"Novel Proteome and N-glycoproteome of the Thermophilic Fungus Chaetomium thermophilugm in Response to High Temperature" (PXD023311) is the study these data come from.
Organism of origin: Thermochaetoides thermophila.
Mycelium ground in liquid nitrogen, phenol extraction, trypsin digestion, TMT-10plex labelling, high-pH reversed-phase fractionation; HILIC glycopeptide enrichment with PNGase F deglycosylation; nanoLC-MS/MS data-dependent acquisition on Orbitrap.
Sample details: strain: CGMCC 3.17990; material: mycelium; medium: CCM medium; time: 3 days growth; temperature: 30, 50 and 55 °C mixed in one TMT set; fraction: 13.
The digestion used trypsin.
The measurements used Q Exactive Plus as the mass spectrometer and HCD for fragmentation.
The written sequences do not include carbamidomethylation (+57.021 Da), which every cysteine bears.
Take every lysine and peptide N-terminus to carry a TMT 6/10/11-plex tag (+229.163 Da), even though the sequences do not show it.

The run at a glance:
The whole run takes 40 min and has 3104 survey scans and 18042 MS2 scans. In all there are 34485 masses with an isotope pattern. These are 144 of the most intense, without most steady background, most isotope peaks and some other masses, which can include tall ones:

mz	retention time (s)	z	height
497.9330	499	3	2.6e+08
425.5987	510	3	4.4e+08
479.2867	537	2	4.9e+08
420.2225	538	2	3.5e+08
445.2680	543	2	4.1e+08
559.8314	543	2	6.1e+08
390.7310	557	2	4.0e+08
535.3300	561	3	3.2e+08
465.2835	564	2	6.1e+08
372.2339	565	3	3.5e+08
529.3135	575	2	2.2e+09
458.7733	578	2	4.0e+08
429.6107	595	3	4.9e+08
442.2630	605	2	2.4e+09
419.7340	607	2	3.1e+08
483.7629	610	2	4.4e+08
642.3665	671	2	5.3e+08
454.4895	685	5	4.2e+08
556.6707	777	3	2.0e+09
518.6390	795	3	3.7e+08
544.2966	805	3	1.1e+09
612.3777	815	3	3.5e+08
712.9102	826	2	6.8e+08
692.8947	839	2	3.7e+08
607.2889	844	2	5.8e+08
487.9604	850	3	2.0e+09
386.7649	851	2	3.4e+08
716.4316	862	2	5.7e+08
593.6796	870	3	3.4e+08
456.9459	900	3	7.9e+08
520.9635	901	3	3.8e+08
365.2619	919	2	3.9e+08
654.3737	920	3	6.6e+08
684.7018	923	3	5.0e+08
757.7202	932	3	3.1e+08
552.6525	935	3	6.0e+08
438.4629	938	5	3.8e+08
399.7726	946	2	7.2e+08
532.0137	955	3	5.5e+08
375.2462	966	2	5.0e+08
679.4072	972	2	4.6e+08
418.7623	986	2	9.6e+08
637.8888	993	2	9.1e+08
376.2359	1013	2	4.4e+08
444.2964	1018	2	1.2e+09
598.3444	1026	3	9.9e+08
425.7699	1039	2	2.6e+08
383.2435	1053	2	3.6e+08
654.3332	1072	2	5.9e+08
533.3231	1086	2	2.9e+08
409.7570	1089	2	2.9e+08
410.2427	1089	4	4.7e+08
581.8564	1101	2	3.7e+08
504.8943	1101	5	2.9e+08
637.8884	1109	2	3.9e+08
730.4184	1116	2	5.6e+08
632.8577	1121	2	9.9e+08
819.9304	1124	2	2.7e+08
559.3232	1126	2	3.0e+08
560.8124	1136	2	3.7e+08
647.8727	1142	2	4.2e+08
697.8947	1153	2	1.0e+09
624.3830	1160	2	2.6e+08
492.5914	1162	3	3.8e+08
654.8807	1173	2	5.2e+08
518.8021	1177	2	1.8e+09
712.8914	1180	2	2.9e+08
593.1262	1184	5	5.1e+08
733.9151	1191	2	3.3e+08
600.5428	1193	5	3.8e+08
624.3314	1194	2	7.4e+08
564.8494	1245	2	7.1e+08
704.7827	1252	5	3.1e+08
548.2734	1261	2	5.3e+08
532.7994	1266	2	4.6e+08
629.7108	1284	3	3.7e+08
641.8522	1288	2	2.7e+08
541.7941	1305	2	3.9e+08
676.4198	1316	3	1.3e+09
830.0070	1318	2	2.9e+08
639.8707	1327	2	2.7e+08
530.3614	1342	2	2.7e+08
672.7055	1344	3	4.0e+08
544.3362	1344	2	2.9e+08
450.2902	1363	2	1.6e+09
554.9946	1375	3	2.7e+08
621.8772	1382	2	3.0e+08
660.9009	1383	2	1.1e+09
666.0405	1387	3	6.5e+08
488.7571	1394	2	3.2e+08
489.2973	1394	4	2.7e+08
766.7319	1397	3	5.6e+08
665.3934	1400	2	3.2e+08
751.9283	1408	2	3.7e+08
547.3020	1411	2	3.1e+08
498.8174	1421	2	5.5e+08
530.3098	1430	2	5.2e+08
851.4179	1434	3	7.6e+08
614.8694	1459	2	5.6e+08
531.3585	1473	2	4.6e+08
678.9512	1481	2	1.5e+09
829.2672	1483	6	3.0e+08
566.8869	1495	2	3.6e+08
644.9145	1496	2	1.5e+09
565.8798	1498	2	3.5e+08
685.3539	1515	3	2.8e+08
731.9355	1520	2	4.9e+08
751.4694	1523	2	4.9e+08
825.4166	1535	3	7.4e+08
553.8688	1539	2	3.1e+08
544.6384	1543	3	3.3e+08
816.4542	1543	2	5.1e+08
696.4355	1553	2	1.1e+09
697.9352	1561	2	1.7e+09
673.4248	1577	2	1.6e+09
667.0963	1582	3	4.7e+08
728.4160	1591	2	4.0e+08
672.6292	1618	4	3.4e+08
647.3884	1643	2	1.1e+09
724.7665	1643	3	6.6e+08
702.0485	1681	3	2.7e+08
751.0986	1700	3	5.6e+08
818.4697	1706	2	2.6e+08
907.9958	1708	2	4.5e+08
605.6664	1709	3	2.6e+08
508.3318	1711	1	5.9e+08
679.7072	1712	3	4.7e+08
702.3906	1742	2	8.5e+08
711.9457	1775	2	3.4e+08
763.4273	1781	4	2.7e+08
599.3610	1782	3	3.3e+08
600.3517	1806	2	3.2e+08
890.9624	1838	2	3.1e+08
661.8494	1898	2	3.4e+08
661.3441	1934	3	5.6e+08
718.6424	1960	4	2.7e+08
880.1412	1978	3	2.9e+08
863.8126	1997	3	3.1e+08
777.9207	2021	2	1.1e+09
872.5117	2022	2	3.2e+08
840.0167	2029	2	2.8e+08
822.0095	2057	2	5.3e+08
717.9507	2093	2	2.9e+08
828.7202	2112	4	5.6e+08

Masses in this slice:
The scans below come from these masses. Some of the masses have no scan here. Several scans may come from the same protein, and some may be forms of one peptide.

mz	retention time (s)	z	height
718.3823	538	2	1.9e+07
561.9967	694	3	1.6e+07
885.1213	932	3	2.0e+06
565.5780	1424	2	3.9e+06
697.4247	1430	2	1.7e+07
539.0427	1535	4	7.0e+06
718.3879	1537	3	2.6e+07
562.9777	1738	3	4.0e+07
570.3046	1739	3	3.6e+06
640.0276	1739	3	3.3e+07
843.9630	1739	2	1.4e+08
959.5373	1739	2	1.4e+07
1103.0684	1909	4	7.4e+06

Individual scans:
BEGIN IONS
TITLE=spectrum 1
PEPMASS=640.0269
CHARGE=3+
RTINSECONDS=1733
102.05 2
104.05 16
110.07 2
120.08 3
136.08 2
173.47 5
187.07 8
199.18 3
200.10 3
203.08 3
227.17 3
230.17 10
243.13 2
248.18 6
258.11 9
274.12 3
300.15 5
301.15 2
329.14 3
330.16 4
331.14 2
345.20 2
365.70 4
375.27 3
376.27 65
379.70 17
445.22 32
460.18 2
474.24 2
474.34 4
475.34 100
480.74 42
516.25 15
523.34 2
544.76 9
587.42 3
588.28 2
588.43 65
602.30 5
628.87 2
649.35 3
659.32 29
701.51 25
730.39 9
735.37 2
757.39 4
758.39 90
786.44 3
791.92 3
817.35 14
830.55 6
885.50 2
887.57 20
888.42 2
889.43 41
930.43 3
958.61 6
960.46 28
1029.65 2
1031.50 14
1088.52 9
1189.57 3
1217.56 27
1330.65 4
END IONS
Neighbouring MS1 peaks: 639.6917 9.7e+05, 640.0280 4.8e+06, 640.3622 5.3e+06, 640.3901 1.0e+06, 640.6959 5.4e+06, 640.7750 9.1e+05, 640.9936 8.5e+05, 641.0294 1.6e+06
Fragment matches: immonium E 102.05; immonium M 104.05; int. GE 187.07; int. LL-28 199.18; int. AAG 200.10; int. MA 203.08; int. LL 227.17; intact tag 230.17; int. EL 243.13; int. EQ 258.11; int. MAA 274.12; int. GEL 300.15; int. AAGE 329.14; int. MAAG 331.14; b1 345.20; y1 376.27; b2 474.24; y2 475.34; y3 588.43; b3 602.30; b4 659.32; y4 701.51; a5 730.39; b5 758.39; y5 830.55; y6 887.57; b6 889.43; y7 958.61; b7 960.46; y8 1029.65; b8 1031.50; b9 1088.52; a10 1189.57; b10 1217.56; b11 1330.65
Candidates, best first:
* DEQGVMAAGELLVK, 99%

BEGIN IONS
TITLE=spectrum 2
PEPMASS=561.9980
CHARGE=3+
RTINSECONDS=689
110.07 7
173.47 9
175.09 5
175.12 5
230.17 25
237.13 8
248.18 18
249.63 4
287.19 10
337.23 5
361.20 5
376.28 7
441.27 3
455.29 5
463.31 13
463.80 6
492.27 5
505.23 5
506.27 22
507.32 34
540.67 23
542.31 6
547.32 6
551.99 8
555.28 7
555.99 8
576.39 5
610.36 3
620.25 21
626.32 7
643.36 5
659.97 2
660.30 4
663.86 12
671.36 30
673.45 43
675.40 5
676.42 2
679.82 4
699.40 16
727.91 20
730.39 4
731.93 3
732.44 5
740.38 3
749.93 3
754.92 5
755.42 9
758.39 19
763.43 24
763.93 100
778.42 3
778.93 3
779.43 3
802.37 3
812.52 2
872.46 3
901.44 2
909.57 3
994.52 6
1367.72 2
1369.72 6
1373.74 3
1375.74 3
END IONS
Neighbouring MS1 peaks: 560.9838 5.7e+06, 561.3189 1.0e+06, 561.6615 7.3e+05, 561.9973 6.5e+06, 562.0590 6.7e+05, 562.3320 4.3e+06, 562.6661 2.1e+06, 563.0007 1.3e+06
Fragment matches: intact tag 230.17; b1 287.19; y4^2+ 337.23; y1 376.28; b3 441.27; y6-17^2+ 455.29; y2 463.31; y6^2+ 463.80; b8^2+ 506.27; y7^2+ 507.32; b4 542.31; p-18^3+ 555.99; y3 576.39; a5 643.36; b5 671.36; y4 673.45; y11^2+ 699.40; a6 730.39; b6-18 740.38; b6 758.39; y5-17 812.52; y6-17 909.57; b8-17 994.52
Candidates, best first:
* GPGTESPRPLSK, 99%

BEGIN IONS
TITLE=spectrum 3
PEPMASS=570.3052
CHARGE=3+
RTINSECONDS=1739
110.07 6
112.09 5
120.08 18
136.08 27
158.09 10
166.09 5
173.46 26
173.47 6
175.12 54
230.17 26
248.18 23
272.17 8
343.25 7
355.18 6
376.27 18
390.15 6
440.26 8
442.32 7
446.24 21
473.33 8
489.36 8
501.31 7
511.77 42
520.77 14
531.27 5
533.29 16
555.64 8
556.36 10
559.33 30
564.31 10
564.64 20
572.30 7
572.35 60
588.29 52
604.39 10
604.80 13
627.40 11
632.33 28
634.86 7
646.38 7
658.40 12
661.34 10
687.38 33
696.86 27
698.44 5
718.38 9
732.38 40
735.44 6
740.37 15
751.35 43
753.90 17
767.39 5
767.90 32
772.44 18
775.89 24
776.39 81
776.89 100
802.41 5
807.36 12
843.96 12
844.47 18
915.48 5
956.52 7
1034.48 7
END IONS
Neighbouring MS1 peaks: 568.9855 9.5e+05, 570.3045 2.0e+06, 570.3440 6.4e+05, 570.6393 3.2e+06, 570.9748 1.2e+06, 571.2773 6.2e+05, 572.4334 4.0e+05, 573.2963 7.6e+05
Fragment matches: immonium R-17 112.09; y1-17 158.09; y1 175.12; intact tag 230.17; b2 446.24; y5 501.31; b3 559.33; p-18^3+ 564.31; y6 572.35; y12^2+ 632.33; b4 658.40; y7 687.38; y13^2+ 696.86; b5 772.44; y8-17 807.36; y10-17 1034.48
Candidates, best first:
* SELVNIDDAIAAAR with a sodium ion in place of a proton (+21.982 Da) (unlocalised), 90%

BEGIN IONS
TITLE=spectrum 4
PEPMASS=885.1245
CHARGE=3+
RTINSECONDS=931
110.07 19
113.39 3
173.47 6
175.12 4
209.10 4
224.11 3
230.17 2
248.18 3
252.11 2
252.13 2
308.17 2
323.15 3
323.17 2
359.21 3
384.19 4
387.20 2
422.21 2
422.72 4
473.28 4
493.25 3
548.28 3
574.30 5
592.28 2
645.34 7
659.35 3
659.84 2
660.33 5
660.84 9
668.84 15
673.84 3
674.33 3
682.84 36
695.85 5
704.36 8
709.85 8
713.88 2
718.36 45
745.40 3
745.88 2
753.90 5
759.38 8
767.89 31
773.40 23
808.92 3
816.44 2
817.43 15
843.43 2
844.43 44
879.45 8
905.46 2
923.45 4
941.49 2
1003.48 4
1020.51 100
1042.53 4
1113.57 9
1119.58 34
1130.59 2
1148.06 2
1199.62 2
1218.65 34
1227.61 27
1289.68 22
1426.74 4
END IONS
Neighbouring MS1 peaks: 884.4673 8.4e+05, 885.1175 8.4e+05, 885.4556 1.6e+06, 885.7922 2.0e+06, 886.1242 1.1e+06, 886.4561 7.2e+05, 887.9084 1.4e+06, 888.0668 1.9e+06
Fragment matches: immonium H 110.07; y1 175.12; int. HA 209.10; int. NH-28 224.11; intact tag 230.17; int. NH 252.11; int. HAV 308.17; int. ANH 323.15; b1 359.21; int. PTAN 384.19; int. NHAV 422.21; y4 473.28; b3 574.30; int. PTANHA 592.28; b4 645.34; y6 659.35; b11-18^2+ 673.84; b11-17^2+ 674.33; b11^2+ 682.84; b12-17^2+ 709.85; y13^2+ 713.88; b12^2+ 718.36; a5 745.40; b13-17^2+ 759.38; b13^2+ 767.89; b5 773.40; b14-17^2+ 808.92; a6 816.44; b14^2+ 817.43; b6 844.43; p-17^3+ 879.45; y17^2+ 905.46; y8 923.45; b7 941.49; y9-17 1003.48; y9 1020.51; b8 1042.53; b9 1113.57; y10 1119.58; b20^2+ 1148.06; a10 1199.62; y11 1218.65; b10 1227.61; y12 1289.68; y13 1426.74
Candidates, best first:
* ESQAQAPTANHAVVPYTGENLAR, 99%

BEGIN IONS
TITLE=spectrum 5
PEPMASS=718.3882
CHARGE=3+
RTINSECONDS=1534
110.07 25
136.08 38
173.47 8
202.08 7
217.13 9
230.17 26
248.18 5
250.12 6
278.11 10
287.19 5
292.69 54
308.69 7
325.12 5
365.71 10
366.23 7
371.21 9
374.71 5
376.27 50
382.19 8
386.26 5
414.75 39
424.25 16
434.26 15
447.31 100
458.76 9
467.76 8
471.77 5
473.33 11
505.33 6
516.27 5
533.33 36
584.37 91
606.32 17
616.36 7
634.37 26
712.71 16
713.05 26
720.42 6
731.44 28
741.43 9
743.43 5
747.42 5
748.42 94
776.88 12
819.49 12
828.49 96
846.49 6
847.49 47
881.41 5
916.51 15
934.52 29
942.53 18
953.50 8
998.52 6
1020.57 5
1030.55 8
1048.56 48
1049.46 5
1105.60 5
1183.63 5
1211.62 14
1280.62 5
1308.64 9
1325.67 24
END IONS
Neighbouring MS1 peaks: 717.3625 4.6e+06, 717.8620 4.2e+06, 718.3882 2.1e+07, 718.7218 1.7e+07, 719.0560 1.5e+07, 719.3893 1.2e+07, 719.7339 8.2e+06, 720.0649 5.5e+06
Fragment matches: immonium H 110.07; immonium Y 136.08; int. SN 202.08; intact tag 230.17; int. NY-28 250.12; int. NY 278.11; b1 287.19; y3^2+ 292.69; y4^2+ 366.23; y1 376.27; int. PFH 382.19; y5^2+ 414.75; b2 434.26; y2 447.31; y6^2+ 471.77; a3 505.33; b3 533.33; y3 584.37; b4-18 616.36; b4 634.37; p-17^3+ 712.71; p-17^3+ iso1 713.05; a5 720.42; y4 731.44; b5 748.42; a6 819.49; y5 828.49; b6 847.49; b7-18 916.51; b7 934.52; y6 942.53; a8 1020.57; b8-18 1030.55; b8 1048.56; y7 1105.60; a9 1183.63; b9 1211.62; b10-17 1308.64; b10 1325.67
Candidates, best first:
* GFVTNVSNYNPFHAK, 99%

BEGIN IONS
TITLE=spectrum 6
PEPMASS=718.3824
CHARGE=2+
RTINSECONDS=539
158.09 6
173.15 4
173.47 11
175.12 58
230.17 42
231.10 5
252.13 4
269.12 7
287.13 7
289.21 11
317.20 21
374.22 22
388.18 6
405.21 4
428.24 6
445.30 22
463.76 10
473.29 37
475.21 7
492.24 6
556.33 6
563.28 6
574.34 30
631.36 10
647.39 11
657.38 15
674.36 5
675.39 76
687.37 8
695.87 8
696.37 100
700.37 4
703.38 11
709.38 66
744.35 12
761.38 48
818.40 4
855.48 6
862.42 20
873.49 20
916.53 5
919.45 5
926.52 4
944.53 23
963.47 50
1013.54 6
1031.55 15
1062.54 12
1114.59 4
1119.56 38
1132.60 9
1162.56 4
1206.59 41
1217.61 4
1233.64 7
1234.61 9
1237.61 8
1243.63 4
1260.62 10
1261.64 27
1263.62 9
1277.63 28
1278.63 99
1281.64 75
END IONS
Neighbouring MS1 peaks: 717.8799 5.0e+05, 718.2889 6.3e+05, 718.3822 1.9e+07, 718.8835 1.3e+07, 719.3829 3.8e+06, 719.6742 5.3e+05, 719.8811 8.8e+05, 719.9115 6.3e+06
Fragment matches: y1-17 158.09; y1 175.12; intact tag 230.17; int. TE 231.10; y2-17 287.13; a1 289.21; b1 317.20; b2 374.22; y3-17 388.18; y3 405.21; a3 445.30; b3 473.29; y4-17 475.21; y4 492.24; b4-18 556.33; y5 563.28; b4 574.34; a5 647.39; b5-18 657.38; b5 675.39; p-18^2+ 709.38; y7-17 744.35; y7 761.38; b7-18 855.48; y8 862.42; b7 873.49; a8 916.53; b8-18 926.52; b8 944.53; y9 963.47; b9-18 1013.54; b9 1031.55; y10 1062.54; b10-18 1114.59; y11 1119.56; b10 1132.60; b11-18 1243.63; b11 1261.64
Candidates, best first:
* SGVTTPTASTER, 99%

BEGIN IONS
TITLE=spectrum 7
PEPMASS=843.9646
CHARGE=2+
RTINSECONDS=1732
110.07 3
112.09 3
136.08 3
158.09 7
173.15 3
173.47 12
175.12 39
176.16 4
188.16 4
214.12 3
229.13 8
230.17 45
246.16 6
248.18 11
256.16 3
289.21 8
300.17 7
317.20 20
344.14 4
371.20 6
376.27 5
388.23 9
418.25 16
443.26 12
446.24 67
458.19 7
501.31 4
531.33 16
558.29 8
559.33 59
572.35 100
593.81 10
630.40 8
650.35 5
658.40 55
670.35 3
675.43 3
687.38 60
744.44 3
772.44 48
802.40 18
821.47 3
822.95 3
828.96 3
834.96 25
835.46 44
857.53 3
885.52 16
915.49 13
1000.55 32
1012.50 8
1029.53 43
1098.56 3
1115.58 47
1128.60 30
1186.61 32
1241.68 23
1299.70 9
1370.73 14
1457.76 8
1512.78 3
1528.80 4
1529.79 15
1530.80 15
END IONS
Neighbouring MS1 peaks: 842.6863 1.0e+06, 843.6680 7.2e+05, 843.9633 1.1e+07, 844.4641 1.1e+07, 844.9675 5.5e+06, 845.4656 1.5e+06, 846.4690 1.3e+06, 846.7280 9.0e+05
Relative to scan 3, this peptide measures about 21.98 Da lighter. Shared peaks include that scan's b2, b3, b4, b5, y1, y5, y6 and y7.
Fragment matches: immonium R-17 112.09; y1-17 158.09; y1 175.12; int. VN 214.12; y2-17 229.13; intact tag 230.17; y2 246.16; int. AIA 256.16; a1 289.21; y3-17 300.17; b1 317.20; int. IDD 344.14; y4-17 371.20; y4 388.23; a2 418.25; b2 446.24; int. NIDD 458.19; y5 501.31; a3 531.33; b3 559.33; y6 572.35; a4 630.40; b4 658.40; y7-17 670.35; y7 687.38; a5 744.44; b5 772.44; y8 802.40; p-18^2+ 834.96; p-17^2+ 835.46; b6 885.52; y9 915.49; b7 1000.55; y10-17 1012.50; y10 1029.53; b8-17 1098.56; b8 1115.58; y11 1128.60; b9 1186.61; y12 1241.68; b10 1299.70; b11 1370.73
Candidates, best first:
* SELVNIDDAIAAAR, 99%

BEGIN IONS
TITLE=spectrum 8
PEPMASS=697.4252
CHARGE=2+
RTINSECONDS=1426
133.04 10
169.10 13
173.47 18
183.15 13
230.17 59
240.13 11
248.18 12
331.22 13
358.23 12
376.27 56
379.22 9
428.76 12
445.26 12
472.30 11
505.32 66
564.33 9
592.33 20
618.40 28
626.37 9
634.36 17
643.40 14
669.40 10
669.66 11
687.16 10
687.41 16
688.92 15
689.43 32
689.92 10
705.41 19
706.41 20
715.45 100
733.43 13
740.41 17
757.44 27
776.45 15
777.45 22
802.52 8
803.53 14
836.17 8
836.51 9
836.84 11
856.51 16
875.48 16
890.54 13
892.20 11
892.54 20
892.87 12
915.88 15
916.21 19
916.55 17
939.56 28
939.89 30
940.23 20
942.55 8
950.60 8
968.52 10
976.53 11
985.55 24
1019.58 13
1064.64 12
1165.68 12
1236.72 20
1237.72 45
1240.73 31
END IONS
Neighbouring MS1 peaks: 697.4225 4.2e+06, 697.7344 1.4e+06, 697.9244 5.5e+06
Fragment matches: intact tag 230.17; b1 331.22; y1 376.27; b2 445.26; y2 505.32; a3 564.33; b3 592.33; y3 618.40; y4 689.43; b4 705.41; b5 776.45; y5 802.52
Candidates, best first:
* TNFIAIEK, 99%

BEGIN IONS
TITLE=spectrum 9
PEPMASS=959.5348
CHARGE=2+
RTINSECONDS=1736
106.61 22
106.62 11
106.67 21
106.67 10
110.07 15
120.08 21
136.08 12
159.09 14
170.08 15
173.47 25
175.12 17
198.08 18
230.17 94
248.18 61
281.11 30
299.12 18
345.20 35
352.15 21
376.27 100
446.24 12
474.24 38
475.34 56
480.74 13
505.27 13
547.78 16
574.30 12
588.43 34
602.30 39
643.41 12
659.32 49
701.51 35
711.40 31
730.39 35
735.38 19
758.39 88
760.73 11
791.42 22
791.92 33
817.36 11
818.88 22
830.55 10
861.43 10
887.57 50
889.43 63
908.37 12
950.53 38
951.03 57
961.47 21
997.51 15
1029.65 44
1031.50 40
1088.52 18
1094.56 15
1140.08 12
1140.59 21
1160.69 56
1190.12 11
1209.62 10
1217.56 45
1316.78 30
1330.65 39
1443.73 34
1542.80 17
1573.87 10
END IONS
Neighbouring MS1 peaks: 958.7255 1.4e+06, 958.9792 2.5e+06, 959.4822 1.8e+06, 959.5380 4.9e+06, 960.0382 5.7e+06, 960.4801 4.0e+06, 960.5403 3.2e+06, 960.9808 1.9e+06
Same neutral mass as scan 1, in a different charge state and at about the same time. Recurring here: that scan's b11, y1, y2, y3, y4, y5, y6 and y8.
Fragment matches: intact tag 230.17; b1 345.20; y1 376.27; a2 446.24; b2 474.24; y2 475.34; a3 574.30; y3 588.43; b3 602.30; b4 659.32; y4 701.51; a5 730.39; b5 758.39; y5 830.55; a6 861.43; y6 887.57; b6 889.43; p-18^2+ 950.53; p-17^2+ 951.03; y8 1029.65; b8 1031.50; b9 1088.52; y9 1160.69; b10 1217.56; y11 1316.78; b11 1330.65; b12 1443.73; b13 1542.80; y13 1573.87
Candidates, best first:
* DEQGVMAAGELLVK, 99%

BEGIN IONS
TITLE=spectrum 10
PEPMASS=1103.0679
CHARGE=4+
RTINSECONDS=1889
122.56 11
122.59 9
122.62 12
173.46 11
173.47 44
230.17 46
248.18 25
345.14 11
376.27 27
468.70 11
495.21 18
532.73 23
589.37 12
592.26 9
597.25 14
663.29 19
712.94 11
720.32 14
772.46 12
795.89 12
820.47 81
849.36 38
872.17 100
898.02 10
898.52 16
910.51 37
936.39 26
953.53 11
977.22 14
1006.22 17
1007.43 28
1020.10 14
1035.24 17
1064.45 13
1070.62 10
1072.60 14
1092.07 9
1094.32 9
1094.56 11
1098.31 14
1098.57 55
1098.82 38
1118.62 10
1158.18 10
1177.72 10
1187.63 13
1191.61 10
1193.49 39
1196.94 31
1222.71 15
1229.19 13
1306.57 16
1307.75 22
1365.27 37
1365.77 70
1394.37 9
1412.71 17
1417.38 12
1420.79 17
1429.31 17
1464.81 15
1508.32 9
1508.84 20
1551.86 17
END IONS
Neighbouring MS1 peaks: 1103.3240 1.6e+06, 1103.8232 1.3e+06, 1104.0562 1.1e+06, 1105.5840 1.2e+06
Fragment matches: intact tag 230.17; int. SAGE 345.14; y1 376.27; y6^2+ 589.37; b3 592.26; b4 663.29; b5 720.32; y13^3+ 772.46; y5 820.47; b6 849.36; y16^3+ 872.17; y17^3+ 910.51; b7 936.39; b8 1007.43; y11^2+ 1020.10; b9 1064.45; y22^3+ 1072.60; p-18^4+ 1098.31; p-17^4+ 1098.57; p-17^4+ iso1 1098.82; y13^2+ 1158.18; y6 1177.72; b10 1193.49; b27^3+ 1196.94; y14^2+ 1222.71; b11 1306.57; y16^2+ 1307.75; y17^2+ 1365.27; y17^2+ iso1 1365.77; y18-17^2+ 1420.79; y18^2+ 1429.31; y19^2+ 1464.81; y20^2+ 1508.32; y21^2+ 1551.86
Candidates, best first:
* DCSAGESAGELSSAQN[Deamidated]GLEIYKEEFVKPFAEK picked at isotope +1, 90%

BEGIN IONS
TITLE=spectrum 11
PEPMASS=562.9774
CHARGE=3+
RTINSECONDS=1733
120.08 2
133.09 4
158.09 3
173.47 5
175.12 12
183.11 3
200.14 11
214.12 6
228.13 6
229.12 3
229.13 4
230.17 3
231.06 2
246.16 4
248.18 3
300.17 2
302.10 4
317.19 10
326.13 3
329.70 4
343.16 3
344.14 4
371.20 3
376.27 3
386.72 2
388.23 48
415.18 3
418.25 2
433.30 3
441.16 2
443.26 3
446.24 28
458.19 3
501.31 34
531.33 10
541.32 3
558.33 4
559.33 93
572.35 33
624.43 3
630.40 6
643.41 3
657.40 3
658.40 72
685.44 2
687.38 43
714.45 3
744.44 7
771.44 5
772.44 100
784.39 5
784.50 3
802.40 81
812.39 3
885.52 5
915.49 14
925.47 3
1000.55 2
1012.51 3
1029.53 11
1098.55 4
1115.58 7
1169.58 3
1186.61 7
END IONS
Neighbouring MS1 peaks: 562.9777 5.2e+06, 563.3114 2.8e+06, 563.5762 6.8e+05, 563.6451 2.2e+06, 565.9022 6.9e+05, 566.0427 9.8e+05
The same neutral mass as scan 7, in a different charge state and at about the same time. Shared peaks include that scan's y2, y4, y5, y6, y7, y8, y9 and y10.
Fragment matches: y1-17 158.09; y1 175.12; int. NI-28 200.14; int. VN 214.12; int. NI 228.13; int. ID 229.12; y2-17 229.13; intact tag 230.17; int. DD 231.06; y2 246.16; y3-17 300.17; int. DDA 302.10; y3 317.19; int. NID 343.16; int. IDD 344.14; y4-17 371.20; y4 388.23; int. IDDA 415.18; a2 418.25; b2 446.24; int. NIDD 458.19; y5 501.31; a3 531.33; b3-18 541.32; b3 559.33; y6 572.35; a4 630.40; b4 658.40; y7 687.38; a5 744.44; b5 772.44; y8-18 784.39; y8 802.40; b6 885.52; y9 915.49; b7 1000.55; y10-17 1012.51; y10 1029.53; b8-17 1098.55; b8 1115.58; b9-17 1169.58; b9 1186.61
Candidates, best first:
* SELVNIDDAIAAAR, 99%

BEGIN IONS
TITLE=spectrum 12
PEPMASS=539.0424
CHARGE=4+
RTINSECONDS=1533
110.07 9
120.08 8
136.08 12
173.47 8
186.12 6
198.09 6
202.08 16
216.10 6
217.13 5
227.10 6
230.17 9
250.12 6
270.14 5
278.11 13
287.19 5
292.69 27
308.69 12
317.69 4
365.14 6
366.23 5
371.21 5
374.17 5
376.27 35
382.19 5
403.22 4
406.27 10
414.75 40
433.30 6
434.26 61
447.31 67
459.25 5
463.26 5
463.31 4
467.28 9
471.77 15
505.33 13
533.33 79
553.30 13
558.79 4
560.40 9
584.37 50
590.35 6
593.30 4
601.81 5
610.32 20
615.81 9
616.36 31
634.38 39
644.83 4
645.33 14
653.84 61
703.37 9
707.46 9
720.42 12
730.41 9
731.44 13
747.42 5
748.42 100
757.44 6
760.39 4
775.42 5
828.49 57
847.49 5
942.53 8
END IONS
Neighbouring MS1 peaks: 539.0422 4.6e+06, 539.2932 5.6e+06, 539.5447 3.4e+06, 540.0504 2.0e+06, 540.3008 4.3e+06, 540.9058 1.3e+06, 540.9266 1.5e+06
The same neutral mass as scan 5, at another charge and at about the same time. Recurring here: that scan's y3, y3^2+, y4, y4^2+, y5, y5^2+, y6 and y6^2+.
Fragment matches: immonium H 110.07; immonium F 120.08; immonium Y 136.08; int. TN-18 198.09; int. SN 202.08; int. TN 216.10; intact tag 230.17; int. NY-28 250.12; int. NY 278.11; b1 287.19; y3^2+ 292.69; int. SNY 365.14; y4^2+ 366.23; y1 376.27; int. PFH 382.19; a2 406.27; y5^2+ 414.75; b2 434.26; y2 447.31; y6-17^2+ 463.26; y6^2+ 471.77; a3 505.33; b3 533.33; y7^2+ 553.30; y3 584.37; y8-17^2+ 601.81; y8^2+ 610.32; b4-18 616.36; b4 634.38; y9-18^2+ 644.83; y9-17^2+ 645.33; y9^2+ 653.84; y10^2+ 703.37; a5 720.42; b5-18 730.41; y4 731.44; b5 748.42; y11^2+ 760.39; y5 828.49; b6 847.49; y6 942.53
Candidates, best first:
* GFVTNVSNYNPFHAK, 99%

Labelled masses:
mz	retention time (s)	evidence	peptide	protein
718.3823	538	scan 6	SGVTTPTASTER	Uncharacterized protein (G0SBX7)
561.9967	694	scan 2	GPGTESPRPLSK	Uncharacterized protein (G0SBX7)
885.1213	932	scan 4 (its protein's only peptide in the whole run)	ESQAQAPTANHAVVPYTGENLAR	Uncharacterized protein (G0S2N1) (rests on one peptide)
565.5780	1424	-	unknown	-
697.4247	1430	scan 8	TNFIAIEK	Uncharacterized protein (G0SBX7)
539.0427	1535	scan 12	GFVTNVSNYNPFHAK	Glucanase (G0SAE6)
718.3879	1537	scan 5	GFVTNVSNYNPFHAK	Glucanase (G0SAE6)
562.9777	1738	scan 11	SELVNIDDAIAAAR	Glucanase (G0SAE6)
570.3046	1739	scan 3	SELVNIDDAIAAAR, carrying a sodium ion in place of a proton (+21.982 Da) at an undetermined site	Glucanase (G0SAE6)
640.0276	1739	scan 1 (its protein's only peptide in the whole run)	DEQGVMAAGELLVK	very-long-chain enoyl-CoA reductase (G0RZ65) (rests on one peptide)
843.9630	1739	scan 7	SELVNIDDAIAAAR	Glucanase (G0SAE6)
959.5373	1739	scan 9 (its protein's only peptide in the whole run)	DEQGVMAAGELLVK	very-long-chain enoyl-CoA reductase (G0RZ65) (rests on one peptide)
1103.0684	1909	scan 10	DCSAGESAGELSSAQN[Deamidated]GLEIYKEEFVKPFAEK picked at isotope +1	Glucanase (G0SAE6)

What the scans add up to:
- Scans 2, 6 and 8: 3 peptides of Uncharacterized protein (CTHT_0055160, G0SBX7, Chaetomium thermophilum). These scans cover residues 34-45, 48-55 and 78-89 of its 605 residues.
- Scans 3, 5, 7, 10, 11 and 12: 3 peptides of Glucanase (CTHT_0042000, G0SAE6, Chaetomium thermophilum). These scans cover residues 87-100, 123-154 and 249-263 of its 384 residues.